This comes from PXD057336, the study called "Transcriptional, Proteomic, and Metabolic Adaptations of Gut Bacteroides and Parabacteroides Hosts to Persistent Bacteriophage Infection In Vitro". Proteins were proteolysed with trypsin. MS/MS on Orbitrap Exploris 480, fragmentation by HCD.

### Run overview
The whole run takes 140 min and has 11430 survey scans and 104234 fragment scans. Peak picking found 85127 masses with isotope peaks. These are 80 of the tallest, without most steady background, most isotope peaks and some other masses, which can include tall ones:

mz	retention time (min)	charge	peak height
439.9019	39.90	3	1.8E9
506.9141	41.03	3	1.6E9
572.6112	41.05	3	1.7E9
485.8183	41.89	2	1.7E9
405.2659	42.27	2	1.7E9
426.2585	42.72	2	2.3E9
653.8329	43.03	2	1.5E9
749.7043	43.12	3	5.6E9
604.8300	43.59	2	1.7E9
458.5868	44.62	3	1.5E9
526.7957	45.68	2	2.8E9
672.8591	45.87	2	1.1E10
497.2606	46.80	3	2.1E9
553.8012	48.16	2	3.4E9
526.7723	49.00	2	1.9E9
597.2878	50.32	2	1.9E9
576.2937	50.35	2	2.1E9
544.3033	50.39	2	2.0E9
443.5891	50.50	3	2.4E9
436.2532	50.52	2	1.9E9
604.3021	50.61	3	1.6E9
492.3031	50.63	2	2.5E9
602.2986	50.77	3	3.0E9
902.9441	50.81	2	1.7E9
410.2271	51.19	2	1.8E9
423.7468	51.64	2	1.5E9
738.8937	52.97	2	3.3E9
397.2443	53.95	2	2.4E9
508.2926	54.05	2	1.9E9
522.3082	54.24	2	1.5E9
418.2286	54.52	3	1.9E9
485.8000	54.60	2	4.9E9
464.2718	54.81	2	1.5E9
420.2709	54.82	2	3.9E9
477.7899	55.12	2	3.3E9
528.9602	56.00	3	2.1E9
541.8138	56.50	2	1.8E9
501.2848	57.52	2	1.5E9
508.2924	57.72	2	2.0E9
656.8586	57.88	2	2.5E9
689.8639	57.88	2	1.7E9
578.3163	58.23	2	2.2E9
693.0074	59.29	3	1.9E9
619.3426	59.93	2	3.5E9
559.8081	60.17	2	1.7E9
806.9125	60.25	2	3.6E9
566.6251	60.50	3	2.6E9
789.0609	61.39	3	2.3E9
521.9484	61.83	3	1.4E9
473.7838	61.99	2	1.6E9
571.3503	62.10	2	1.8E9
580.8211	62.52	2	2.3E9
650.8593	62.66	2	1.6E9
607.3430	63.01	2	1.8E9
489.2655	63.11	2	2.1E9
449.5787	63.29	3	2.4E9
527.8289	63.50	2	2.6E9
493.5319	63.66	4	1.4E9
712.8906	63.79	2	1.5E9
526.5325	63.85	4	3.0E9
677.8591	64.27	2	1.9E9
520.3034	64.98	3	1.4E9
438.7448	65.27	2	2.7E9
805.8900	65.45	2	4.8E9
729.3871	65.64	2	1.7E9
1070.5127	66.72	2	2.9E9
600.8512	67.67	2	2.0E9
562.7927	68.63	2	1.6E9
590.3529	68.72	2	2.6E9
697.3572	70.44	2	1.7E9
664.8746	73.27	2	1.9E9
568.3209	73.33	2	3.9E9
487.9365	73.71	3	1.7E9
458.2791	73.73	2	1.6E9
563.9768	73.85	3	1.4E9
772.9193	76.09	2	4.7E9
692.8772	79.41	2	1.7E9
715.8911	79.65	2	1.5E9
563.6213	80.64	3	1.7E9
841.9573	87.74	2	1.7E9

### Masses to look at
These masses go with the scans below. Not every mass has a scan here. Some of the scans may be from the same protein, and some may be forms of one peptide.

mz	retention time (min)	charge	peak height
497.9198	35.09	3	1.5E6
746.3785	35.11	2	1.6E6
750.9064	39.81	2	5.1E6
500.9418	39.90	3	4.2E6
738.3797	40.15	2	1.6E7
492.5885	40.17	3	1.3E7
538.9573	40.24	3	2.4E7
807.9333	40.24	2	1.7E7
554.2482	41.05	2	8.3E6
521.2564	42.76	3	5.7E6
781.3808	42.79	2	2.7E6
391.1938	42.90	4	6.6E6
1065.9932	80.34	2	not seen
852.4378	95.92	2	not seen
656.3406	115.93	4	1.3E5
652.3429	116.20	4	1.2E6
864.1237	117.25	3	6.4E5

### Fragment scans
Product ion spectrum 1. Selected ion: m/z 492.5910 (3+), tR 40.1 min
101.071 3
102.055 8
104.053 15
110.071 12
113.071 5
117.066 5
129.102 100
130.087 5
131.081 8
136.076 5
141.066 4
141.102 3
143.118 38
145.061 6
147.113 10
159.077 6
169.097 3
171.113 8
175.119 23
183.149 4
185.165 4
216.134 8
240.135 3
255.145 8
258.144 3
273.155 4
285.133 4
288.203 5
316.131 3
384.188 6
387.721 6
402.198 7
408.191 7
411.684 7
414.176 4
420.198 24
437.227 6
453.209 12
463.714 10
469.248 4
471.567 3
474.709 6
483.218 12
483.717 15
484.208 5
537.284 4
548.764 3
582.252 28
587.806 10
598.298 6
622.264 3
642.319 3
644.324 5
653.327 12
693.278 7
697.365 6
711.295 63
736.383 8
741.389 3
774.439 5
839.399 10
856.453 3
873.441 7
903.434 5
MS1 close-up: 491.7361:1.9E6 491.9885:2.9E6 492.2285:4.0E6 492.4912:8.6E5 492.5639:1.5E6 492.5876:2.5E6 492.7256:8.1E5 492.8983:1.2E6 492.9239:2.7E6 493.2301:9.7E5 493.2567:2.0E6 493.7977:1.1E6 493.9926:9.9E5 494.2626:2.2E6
Labelled peaks: y(1)-H2O 129.102, a(2) 143.118, imm. M 104.053, y(12)++ 653.327, imm. H 110.071, y(11)++ 587.806, y(1) 147.113, y(7) 736.383, b(2) 171.113, y(8) 873.441, internal TATQ 402.198, y(8)++ 437.227, y(12)-H2O++ 644.324, y(1)-NH3 130.087, y(10)++ 537.284, imm. Q 101.071, y(2)-NH3 258.144
Suggested sequence: GLMTTVHSTTATQK - 85%

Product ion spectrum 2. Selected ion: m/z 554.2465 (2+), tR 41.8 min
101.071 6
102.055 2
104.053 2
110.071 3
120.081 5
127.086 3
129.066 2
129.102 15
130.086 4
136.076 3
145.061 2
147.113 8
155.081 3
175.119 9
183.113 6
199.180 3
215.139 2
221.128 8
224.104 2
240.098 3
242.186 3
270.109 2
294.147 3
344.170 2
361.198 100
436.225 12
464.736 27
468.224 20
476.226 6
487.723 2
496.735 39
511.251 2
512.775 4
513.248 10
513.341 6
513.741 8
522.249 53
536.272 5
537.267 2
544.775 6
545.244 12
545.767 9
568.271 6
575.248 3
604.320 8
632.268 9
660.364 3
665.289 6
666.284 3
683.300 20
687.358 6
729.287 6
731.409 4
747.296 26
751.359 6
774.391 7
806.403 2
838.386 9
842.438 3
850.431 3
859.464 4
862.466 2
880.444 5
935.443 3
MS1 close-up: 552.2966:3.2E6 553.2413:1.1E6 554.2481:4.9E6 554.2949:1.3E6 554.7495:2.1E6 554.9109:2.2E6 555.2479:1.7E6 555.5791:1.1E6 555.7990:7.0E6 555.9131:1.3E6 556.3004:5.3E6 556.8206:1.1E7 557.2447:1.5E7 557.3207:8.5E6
Labelled peaks: y(2) 361.198, precursor-CH4SO++ 522.249, y(8)++ 496.735, y(8)-CH4SO++ 464.736, b(7) 747.296, b(7)-CH4SO 683.300, y(7)++ 468.224, y(7)-CH4SO++ 436.225, precursor-H2O++ 545.244, y(1) 175.119, y(6) 838.386, b(6) 632.268, y(4) 604.320, y(6)-CH4SO 774.391, b(7)-H2O 729.287, y(3) 476.226, y(5) 751.359, b(6)-CH4SO 568.271, y(5)-CH4SO 687.358, internal PSM(ox)KD 575.248, internal GP-CO 127.086, internal GP 155.081, y(4)-NH3++ 294.147, y(7) 935.443, y(8)-H2O++ 487.723, a(2) 145.061, imm. M 104.053, y(2)-NH3 344.170, b(3) 270.109
Suggested sequence: DGPSM(ox)KDWR - 99%

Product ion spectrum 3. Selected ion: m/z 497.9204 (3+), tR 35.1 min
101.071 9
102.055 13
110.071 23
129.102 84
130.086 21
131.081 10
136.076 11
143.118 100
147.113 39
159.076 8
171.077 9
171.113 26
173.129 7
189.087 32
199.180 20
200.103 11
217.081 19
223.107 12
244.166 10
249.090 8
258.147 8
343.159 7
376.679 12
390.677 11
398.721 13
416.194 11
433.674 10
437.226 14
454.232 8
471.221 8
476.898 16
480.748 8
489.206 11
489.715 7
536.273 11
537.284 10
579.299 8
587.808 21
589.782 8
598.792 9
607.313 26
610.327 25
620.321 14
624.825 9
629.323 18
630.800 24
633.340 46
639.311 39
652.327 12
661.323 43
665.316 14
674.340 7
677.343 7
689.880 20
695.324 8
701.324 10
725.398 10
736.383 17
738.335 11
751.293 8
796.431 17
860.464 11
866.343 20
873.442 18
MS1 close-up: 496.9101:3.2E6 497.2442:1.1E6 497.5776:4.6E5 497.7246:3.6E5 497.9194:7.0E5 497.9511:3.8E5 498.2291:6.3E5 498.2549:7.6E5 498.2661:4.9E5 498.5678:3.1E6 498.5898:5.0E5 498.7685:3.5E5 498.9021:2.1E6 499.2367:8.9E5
Compared with scan 1, this peptide measures about 15.99 Da heavier. Shared peaks include scan 1's b(2), y(1), y(7), y(8), y(8)++, y(10)++ and y(11)++. Moved by the same mass, divided by the ion's charge: scan 1's y(12)++ to 661.323.
Labelled peaks: a(2) 143.118, y(1)-H2O 129.102, y(12)++ 661.323, y(1) 147.113, b(2) 171.113, imm. H 110.071, y(1)-NH3 130.086, y(11)++ 587.808, y(12)-CH4SO++ 629.323, y(8) 873.442, y(7) 736.383, y(8)++ 437.226, y(10)++ 537.284, imm. Q 101.071, y(11)-NH3++ 579.299, y(2)-NH3 258.147
Suggested sequence: GLM(ox)TTVHSTTATQK - 90%

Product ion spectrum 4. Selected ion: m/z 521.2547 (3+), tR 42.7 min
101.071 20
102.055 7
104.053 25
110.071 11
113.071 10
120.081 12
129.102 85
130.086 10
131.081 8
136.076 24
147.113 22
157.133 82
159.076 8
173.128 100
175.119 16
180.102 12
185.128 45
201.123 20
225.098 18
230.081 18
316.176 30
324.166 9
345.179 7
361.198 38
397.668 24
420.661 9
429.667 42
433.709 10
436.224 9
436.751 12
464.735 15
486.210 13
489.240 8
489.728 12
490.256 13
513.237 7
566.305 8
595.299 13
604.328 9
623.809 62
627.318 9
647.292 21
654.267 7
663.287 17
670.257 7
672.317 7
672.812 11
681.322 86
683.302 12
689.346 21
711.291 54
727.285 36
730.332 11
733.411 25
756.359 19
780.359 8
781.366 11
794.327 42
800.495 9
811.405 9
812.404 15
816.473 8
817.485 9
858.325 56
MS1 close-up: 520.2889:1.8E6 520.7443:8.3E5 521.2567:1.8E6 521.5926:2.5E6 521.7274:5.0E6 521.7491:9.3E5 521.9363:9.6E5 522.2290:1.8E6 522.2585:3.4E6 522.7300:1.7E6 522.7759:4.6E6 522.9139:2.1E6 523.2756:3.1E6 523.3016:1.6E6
Labelled peaks: a(2) 173.128, y(12)++ 681.322, y(11)++ 623.809, y(5)++ 316.176, imm. M 104.053, b(2) 201.123, y(1) 175.119, y(10)++ 595.299, y(12)-NH3++ 672.812, y(12)-H2O++ 672.317
Suggested sequence: TVDGPSMKDWRGGR - 90%

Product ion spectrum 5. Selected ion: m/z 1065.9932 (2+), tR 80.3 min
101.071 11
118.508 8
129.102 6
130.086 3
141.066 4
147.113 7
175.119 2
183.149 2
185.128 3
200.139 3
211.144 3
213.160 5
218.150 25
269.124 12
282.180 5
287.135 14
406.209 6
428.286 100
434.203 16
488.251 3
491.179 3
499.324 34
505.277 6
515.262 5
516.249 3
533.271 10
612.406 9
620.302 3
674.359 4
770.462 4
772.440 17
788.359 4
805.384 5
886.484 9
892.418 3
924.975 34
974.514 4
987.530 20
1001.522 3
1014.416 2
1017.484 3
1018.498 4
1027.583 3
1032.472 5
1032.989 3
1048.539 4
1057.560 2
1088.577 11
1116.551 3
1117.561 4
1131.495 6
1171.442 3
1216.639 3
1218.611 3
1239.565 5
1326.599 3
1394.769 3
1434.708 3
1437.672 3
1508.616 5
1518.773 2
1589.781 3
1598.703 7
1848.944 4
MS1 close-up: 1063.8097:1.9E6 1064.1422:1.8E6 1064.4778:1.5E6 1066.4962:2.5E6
Labelled peaks: y(4) 428.286, y(5) 499.324, y(2) 218.150, y(9) 987.530, y(7) 772.440, b(4) 434.203, b(3) 287.135, b(3)-H2O 269.124, y(10) 1088.577, imm. Q 101.071, b(5) 533.271, y(8) 886.484, y(6) 612.406, y(1) 147.113, y(15) 1598.703, y(1)-H2O 129.102, a(4) 406.209, a(5) 505.277, b(8) 805.384, internal LAP 282.180, b(5)-H2O 515.262, y(11) 1239.565, b(2)-H2O 141.066, b(8)-NH3 788.359, b(9) 892.418, internal LA 185.128, internal PI 211.144, y(1)-NH3 130.086, b(6) 620.302, b(5)-NH3 516.249, y(2)-H2O 200.139, y(12) 1326.599, internal PI-CO 183.149
Suggested sequence: GTQFVSNASC(triox)TTNC(cam)LAPIAK - 90%

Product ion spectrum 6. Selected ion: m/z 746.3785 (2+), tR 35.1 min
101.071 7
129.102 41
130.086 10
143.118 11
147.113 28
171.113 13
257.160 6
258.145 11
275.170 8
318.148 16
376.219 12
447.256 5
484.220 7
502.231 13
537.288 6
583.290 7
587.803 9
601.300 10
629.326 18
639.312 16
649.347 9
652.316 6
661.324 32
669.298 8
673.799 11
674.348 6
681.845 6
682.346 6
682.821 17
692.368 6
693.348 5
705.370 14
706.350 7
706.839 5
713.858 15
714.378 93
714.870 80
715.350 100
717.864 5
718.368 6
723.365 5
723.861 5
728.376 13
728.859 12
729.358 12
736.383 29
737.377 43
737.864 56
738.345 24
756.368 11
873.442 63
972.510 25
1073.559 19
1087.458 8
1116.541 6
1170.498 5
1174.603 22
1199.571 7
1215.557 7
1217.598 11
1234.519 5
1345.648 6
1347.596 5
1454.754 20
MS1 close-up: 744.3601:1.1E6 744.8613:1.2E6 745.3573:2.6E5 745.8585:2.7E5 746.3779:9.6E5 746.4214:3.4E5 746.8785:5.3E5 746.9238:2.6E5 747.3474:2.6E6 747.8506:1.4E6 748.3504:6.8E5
Same neutral mass as scan 3, in a different charge state and at about the same time. Recurring here: scan 3's b(2), y(1), y(7), y(8), y(10)++, y(11)++ and y(12)++.
Labelled peaks: precursor-CH4SO++ 714.378, y(8) 873.442, precursor-NH3++ 737.864, precursor-H2O++ 737.377, y(1)-H2O 129.102, y(12)++ 661.324, y(7) 736.383, y(1) 147.113, y(9) 972.510, y(11) 1174.603, y(10) 1073.559, y(12)-CH4SO++ 629.326, b(3) 318.148, a(7) 728.376, b(2) 171.113, b(5)-H2O 502.231, y(3) 376.219, a(2) 143.118, y(2)-NH3 258.145, b(7) 756.368, b(6)-H2O 601.300, y(1)-NH3 130.086, y(11)++ 587.803, y(6) 649.347, y(2) 275.170, imm. Q 101.071, b(12)-H2O 1199.571, b(7)-CH4SO 692.368, y(2)-H2O 257.160, y(7)-H2O 718.368, y(12)-H2O++ 652.316, y(10)++ 537.288, b(11) 1116.541, b(13) 1345.648, y(13)++ 717.864, y(4) 447.256
Suggested sequence: GLM(ox)TTVHSTTATQK - 99%

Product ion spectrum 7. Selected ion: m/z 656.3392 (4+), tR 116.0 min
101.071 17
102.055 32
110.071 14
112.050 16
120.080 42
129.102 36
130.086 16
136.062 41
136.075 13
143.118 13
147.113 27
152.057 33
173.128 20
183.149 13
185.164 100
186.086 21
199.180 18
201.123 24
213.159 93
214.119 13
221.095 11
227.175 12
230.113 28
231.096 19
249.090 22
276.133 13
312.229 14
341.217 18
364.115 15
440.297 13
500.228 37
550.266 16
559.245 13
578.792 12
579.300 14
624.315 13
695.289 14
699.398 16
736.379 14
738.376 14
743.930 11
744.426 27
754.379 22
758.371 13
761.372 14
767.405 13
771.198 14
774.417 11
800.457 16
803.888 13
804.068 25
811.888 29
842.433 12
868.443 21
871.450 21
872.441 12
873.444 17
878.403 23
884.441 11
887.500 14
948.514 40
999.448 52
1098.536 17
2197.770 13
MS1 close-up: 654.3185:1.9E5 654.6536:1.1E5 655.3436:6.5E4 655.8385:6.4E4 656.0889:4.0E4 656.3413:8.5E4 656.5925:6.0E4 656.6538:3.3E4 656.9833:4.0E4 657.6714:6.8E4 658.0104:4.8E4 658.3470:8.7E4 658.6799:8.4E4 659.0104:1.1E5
Labelled peaks: a(2) 185.164, b(2) 213.159, imm. F 120.080, y(1)-H2O 129.102, y(15)++ 811.888, y(1) 147.113, y(22)+++ 804.068, y(14)++ 754.379, y(16)++ 868.443, y(8) 873.444, imm. Q 101.071, y(1)-NH3 130.086, y(7) 736.379, imm. H 110.071, b(8) 887.500, b(7) 774.417
Suggested sequence: VLNDKFGILDGLM(diox)TTVHSTTATQK - 35%

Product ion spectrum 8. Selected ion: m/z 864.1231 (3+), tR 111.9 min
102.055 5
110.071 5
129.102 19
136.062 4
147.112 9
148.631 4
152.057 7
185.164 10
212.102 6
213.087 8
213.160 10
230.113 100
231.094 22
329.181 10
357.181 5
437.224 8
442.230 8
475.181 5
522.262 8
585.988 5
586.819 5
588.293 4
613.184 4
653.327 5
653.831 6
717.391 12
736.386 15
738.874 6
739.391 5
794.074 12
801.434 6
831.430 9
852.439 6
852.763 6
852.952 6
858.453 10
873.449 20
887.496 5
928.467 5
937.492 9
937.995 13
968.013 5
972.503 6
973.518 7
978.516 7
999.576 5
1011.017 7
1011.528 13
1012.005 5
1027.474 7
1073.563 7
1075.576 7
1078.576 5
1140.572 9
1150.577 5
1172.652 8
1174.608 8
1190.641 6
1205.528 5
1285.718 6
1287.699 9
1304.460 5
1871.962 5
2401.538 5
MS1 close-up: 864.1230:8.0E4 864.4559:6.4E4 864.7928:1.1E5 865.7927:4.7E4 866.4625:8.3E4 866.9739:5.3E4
Compared with scan 1, the neutral mass is about 1114.60 Da heavier. The peaks in common include that scan's y(1), y(7), y(8), y(8)++ and y(12)++. Moved by the same mass: that scan's b(2) to 1285.718 (b(12) here).
Labelled peaks: y(8) 873.449, y(1)-H2O 129.102, y(7) 736.386, y(18)++ M+1 937.995, b(6) 717.391, b(2) 213.160, precursor-NH3+++ 858.453, a(2) 185.164, y(18)++ 937.492, y(1) 147.112, y(11) 1174.608, y(8)++ 437.224, b(4) 442.230, b(11) 1172.652, y(10) 1073.563, y(19)++ 1011.017, y(16)++ 852.439, y(12)++ M+1 653.831, y(9) 972.503, b(12) 1285.718, b(8) 887.496, imm. H 110.071, y(18)-H2O++ 928.467, y(12)++ 653.327, b(11)++ 586.819
Suggested sequence: VLNDKFGILDGLMTTVHSTTATQK - 99%

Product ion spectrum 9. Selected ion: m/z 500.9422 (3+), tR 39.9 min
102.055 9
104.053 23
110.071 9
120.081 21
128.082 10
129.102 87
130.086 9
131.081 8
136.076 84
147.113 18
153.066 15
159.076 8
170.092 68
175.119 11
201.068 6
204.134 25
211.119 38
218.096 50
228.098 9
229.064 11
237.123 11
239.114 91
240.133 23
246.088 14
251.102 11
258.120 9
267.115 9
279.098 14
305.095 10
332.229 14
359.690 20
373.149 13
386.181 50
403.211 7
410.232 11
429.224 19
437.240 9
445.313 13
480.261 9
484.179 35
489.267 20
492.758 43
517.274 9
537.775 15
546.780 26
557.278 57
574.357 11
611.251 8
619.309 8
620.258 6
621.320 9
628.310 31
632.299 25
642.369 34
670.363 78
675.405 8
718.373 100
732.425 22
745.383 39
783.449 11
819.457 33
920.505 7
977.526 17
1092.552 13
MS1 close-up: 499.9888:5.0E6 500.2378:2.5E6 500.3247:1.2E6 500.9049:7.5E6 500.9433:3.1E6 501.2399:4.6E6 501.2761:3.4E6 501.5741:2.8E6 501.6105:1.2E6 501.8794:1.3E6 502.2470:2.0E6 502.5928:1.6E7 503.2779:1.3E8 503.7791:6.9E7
Labelled peaks: y(8) 718.373, y(1)-H2O 129.102, b(7) 670.363, b(6) 557.278, b(2)-NH3 211.119, a(7) 642.369, y(8)++ 359.690, y(1) 147.113, b(8) 783.449, y(1)-NH3 130.086, y(7) 621.320
Suggested sequence: RAASGNIIPSSTGAAK - 90%

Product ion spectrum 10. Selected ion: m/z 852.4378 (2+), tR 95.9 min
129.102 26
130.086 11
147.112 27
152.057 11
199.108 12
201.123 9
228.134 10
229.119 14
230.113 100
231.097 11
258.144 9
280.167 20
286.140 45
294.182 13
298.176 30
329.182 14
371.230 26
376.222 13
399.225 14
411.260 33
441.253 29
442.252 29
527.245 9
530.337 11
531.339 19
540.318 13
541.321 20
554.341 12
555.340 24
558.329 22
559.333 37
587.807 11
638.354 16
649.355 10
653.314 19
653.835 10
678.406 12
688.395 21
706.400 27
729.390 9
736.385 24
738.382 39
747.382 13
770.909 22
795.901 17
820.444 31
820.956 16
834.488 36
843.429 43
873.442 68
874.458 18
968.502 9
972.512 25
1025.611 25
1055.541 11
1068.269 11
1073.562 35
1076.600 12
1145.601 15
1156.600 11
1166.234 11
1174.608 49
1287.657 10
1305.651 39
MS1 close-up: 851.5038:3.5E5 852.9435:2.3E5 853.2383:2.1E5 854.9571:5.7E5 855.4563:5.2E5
Relative to scan 1, the neutral mass is about 228.11 Da heavier. The peaks in common include that scan's y(1), y(7), y(8) and y(11)++. Moved by the same mass: that scan's b(2) to 399.225 (b(4) here).
Labelled peaks: y(8) 873.442, y(11) 1174.608, b(3) 286.140, precursor-H2O++ 843.429, y(12) 1305.651, y(14)++ 738.382, y(10) 1073.562, y(1) 147.112, y(1)-H2O 129.102, a(4) 371.230, y(9) 972.512, y(7) 736.385, y(15)++ 795.901, b(4) 399.225, b(2) 229.119, y(3) 376.222, y(11)-H2O 1156.600, y(10)-H2O 1055.541, y(11)++ 587.807, y(1)-NH3 130.086, y(6) 649.355, a(3) 258.144, a(2) 201.123
Suggested sequence: LDGLMTTVHSTTATQK - 99%

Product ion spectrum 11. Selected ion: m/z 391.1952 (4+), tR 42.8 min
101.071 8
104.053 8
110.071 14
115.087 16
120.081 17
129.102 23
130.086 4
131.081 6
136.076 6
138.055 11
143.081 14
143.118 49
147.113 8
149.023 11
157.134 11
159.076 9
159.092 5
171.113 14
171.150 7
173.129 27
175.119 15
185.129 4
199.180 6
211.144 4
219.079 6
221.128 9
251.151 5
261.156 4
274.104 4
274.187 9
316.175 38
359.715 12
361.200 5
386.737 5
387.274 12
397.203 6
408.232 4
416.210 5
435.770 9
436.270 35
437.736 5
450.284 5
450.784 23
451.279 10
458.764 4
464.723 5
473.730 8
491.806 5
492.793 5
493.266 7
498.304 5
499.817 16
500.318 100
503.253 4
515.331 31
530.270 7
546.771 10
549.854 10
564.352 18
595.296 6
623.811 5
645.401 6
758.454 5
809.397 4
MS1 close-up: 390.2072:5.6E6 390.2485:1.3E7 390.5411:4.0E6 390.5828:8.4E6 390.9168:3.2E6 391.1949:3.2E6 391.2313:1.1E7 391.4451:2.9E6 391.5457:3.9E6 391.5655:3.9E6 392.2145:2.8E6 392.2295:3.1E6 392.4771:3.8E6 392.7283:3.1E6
The same neutral mass as scan 4, in a different charge state and at about the same time. Recurring here: that scan's y(1), y(5)++, y(10)++ and y(11)++.
Labelled peaks: y(5)++ 316.175, a(2) 173.129, y(1) 175.119, y(9)++ 546.771, imm. M 104.053, y(10)+++ 397.203, y(10)++ 595.296, imm. W 159.092, y(11)+++ 416.210, y(11)++ 623.811, y(7)++ 437.736, y(8)++ 503.253
Suggested sequence: TVDGPSMKDWRGGR - 99%

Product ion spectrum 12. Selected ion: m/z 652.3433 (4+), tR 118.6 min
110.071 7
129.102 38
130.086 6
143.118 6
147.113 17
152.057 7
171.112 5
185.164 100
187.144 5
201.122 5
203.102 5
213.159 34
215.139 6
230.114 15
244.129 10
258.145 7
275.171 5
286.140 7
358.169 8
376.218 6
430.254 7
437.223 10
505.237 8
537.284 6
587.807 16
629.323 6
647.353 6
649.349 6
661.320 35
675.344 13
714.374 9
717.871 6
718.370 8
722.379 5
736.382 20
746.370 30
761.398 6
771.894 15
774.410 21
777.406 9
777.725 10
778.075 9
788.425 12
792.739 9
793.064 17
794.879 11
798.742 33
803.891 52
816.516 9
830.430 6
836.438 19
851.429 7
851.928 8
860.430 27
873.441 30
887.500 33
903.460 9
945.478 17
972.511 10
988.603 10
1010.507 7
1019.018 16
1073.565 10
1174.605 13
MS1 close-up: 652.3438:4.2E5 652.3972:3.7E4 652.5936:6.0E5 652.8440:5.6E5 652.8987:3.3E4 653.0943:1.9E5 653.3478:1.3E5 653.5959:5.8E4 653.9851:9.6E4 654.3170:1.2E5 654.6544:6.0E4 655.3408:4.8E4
Compared with scan 8, this peptide measures about 16.00 Da heavier. Recurring here: that scan's b(8), y(1), y(7), y(8), y(8)++, y(9), y(10) and y(11). Shifted by that mass, divided by the ion's charge: that scan's y(12)++ to 661.320, y(16)++ to 860.430, y(18)++ to 945.478, y(19)++ to 1019.018.
Labelled peaks: a(2) 185.164, y(15)++ 803.891, y(1)-H2O 129.102, y(12)++ 661.320, b(2) 213.159, b(8) 887.500, y(22)+++ 798.742, y(14)++ 746.370, y(8) 873.441, y(16)++ 860.430, b(7) 774.410, y(7) 736.382, y(23)+++ 836.438, y(1) 147.113, y(18)++ 945.478, y(19)++ 1019.018, y(11)++ 587.807, y(15)-CH4SO++ 771.894, internal TQ 230.114, y(11) 1174.605, y(15)-H2O++ 794.879, y(10) 1073.565, y(9) 972.511, y(8)++ 437.223, internal DK 244.129, y(14)-CH4SO++ 714.374, b(22)+++ 778.075, internal NDKF 505.237, y(16)-NH3++ 851.928, y(7)-H2O 718.370, internal NDK 358.169, y(2)-NH3 258.145, y(16)-H2O++ 851.429, internal LDG 286.140, y(19)-NH3++ 1010.507, imm. H 110.071, y(1)-NH3 130.086, y(3) 376.218, y(6) 649.349, y(12)-CH4SO++ 629.323, y(13)++ 717.871, internal GI-CO 143.118, y(10)++ 537.284, y(2) 275.171, internal TT 203.102, internal TV 201.122, internal GI 171.112, y(20)+++ 722.379
Suggested sequence: VLNDKFGILDGLM(ox)TTVHSTTATQK - 99%

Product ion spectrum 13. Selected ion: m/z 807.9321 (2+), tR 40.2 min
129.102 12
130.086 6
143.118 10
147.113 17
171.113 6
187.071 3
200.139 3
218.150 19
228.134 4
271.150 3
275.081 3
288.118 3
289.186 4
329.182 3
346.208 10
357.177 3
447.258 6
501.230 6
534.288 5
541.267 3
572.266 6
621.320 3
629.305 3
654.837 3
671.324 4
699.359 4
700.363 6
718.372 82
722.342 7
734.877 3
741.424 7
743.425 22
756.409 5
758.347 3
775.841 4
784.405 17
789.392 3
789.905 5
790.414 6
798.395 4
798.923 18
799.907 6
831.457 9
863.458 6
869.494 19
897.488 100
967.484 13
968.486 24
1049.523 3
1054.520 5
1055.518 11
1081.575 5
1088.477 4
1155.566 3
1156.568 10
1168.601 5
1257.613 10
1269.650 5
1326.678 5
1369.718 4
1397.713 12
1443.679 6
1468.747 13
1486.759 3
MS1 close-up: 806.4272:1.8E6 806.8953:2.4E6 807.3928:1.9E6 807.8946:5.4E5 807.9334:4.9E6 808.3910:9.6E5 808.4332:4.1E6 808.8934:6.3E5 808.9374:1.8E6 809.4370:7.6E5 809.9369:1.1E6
Compared with scan 9, the neutral mass is about 114.04 Da heavier. Shared peaks include scan 9's y(1), y(7) and y(8). Shifted by that mass: that scan's b(6) to 671.324 (b(8) here), b(7) to 784.405 (b(9) here), b(8) to 897.488 (b(10) here).
Labelled peaks: b(10) 897.488, y(8) 718.372, a(10) 869.494, y(2) 218.150, precursor-H2O++ 798.923, y(1) 147.113, b(9) 784.405, b(17) 1468.747, b(16) 1397.713, y(1)-H2O 129.102, y(4) 346.208, y(9) 831.457, y(1)-NH3 130.086, y(5) 447.258, y(8)-H2O 700.363, internal PSSTGA 501.230, b(13) 1168.601, y(6) 534.288, b(14) 1269.650, a(9) 756.409, b(12) 1081.575, b(15) 1326.678, y(3) 289.186, internal NI 228.134, b(16)++ 699.359, a(16) 1369.718, b(8) 671.324, b(3) 271.150, y(2)-H2O 200.139, b(17)++ 734.877, y(7) 621.320, y(4)-NH3 329.182, b(15)-H2O++ 654.837
Suggested sequence: GGRAASGNIIPSSTGAAK - 99%

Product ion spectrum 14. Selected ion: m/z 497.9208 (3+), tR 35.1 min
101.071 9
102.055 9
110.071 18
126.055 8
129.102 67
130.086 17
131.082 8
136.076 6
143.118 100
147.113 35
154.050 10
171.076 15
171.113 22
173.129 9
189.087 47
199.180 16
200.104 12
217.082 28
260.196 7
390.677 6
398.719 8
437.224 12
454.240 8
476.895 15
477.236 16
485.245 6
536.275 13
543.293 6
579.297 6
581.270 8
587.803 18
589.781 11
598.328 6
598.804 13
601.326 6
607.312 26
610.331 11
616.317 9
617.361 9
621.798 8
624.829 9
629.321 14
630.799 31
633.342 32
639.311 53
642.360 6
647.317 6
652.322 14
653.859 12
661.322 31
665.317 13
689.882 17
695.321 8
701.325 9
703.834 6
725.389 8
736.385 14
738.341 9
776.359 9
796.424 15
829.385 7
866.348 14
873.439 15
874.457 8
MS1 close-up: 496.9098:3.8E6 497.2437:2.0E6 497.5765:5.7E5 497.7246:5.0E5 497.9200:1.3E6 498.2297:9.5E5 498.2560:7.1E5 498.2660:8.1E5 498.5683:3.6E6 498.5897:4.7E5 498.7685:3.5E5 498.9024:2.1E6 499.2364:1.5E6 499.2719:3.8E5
The same precursor as scan 3 and at about the same time. Recurring here: scan 3's b(2), y(1), y(7), y(8), y(8)++, y(11)++ and y(12)++.
Labelled peaks: a(2) 143.118, y(1)-H2O 129.102, y(1) 147.113, y(12)++ 661.322, b(2) 171.113, imm. H 110.071, y(11)++ 587.803, y(1)-NH3 130.086, y(8) 873.439, y(12)-H2O++ 652.322, y(12)-CH4SO++ 629.321, y(7) 736.385, y(8)++ 437.224, imm. Q 101.071, y(11)-NH3++ 579.297
Suggested sequence: GLM(ox)TTVHSTTATQK - 75%

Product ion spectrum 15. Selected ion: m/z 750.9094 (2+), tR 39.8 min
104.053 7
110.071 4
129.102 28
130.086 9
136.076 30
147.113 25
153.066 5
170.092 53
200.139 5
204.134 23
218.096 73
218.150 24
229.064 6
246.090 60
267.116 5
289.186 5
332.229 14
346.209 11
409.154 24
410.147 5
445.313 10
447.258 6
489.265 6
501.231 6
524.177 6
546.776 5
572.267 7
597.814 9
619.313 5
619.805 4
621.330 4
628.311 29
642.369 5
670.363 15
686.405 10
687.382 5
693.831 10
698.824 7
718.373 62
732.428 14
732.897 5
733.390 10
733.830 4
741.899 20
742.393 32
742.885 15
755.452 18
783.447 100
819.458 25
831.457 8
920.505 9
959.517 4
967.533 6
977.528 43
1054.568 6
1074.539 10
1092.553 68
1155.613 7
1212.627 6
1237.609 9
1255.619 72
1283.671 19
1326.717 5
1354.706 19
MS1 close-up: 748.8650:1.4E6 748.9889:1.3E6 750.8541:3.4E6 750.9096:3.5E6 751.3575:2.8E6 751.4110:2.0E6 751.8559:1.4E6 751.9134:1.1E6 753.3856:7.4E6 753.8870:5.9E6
Same neutral mass as scan 9, in a different charge state and at about the same time. The peaks in common include scan 9's b(7), b(8), y(1) and y(8).
Labelled peaks: b(8) 783.447, y(8) 718.373, precursor-NH3++ 742.393, y(1)-H2O 129.102, y(1) 147.113, y(2) 218.150, precursor-H2O++ 741.899, b(14) 1283.671, b(15) 1354.706, a(8) 755.452, b(7) 670.363, y(4) 346.209, y(1)-NH3 130.086, b(13)-H2O++ 597.814, y(9) 831.457, b(12) 1155.613, b(13) 1212.627, b(11) 1054.568, internal PSSTGA 501.231, y(5) 447.258, b(10) 967.533, y(3) 289.186, y(2)-H2O 200.139, a(15) 1326.717, a(7) 642.369
Suggested sequence: RAASGNIIPSSTGAAK - 99%

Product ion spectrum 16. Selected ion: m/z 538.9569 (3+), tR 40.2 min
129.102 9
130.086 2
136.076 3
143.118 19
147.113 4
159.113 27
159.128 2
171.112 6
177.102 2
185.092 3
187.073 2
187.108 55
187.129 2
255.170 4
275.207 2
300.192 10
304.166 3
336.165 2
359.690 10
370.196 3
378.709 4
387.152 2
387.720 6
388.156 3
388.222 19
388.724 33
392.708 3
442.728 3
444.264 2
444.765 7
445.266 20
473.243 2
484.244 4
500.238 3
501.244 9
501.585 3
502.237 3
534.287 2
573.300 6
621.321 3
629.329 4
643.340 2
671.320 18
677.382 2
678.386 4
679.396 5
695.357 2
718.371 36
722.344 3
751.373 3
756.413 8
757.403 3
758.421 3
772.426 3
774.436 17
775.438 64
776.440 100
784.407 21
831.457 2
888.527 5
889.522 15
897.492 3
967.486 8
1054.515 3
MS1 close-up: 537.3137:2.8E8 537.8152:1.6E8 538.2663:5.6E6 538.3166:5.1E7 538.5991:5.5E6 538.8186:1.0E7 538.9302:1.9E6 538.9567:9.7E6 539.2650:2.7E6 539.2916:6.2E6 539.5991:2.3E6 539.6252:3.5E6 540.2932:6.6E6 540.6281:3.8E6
Same neutral mass as scan 13, in a different charge state and at about the same time. Shared peaks include that scan's b(8), b(9), b(10), y(1), y(6), y(7), y(8) and y(9).
Labelled peaks: y(8) 718.371, b(9) 784.407, b(8) 671.320, y(8)++ 359.690, y(1)-H2O 129.102, a(9) 756.413, y(1) 147.113, b(10) 897.492, b(9)++ 392.708, y(7) 621.321, b(8)++ 336.165, y(6) 534.287, y(1)-NH3 130.086, y(9) 831.457
Suggested sequence: GGRAASGNIIPSSTGAAK - 90%

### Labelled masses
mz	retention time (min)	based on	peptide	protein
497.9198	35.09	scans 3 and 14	GLM(ox)TTVHSTTATQK	gap
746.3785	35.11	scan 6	GLM(ox)TTVHSTTATQK	gap
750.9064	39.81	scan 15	RAASGNIIPSSTGAAK	gap
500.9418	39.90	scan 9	RAASGNIIPSSTGAAK	gap
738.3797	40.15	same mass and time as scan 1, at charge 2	GLMTTVHSTTATQK	gap
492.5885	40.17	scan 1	GLMTTVHSTTATQK	gap
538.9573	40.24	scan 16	GGRAASGNIIPSSTGAAK	gap
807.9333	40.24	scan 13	GGRAASGNIIPSSTGAAK	gap
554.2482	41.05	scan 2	DGPSM(ox)KDWR	gap
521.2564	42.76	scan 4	TVDGPSMKDWRGGR	gap
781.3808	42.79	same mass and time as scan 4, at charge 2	TVDGPSMKDWRGGR	gap
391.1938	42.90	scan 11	TVDGPSMKDWRGGR	gap
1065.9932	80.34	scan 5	GTQFVSNASC(triox)TTNC(cam)LAPIAK	gap
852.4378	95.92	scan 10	LDGLMTTVHSTTATQK	gap
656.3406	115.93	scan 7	VLNDKFGILDGLM(diox)TTVHSTTATQK (only a guess)	gap, if the peptide is right
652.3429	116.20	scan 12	VLNDKFGILDGLM(ox)TTVHSTTATQK	gap
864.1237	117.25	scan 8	VLNDKFGILDGLMTTVHSTTATQK	gap

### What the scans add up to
- Scans 1, 2, 3, 4, 5, 6, 8, 9, 10, 11, 12, 13, 15 and 16: 8 peptides of Glyceraldehyde-3-phosphate dehydrogenase (gap, A0A415N8F4, Bacteroides intestinalis). These scans cover residues 143-215 of its 336 residues. Scans 7 and 14 may belong here too.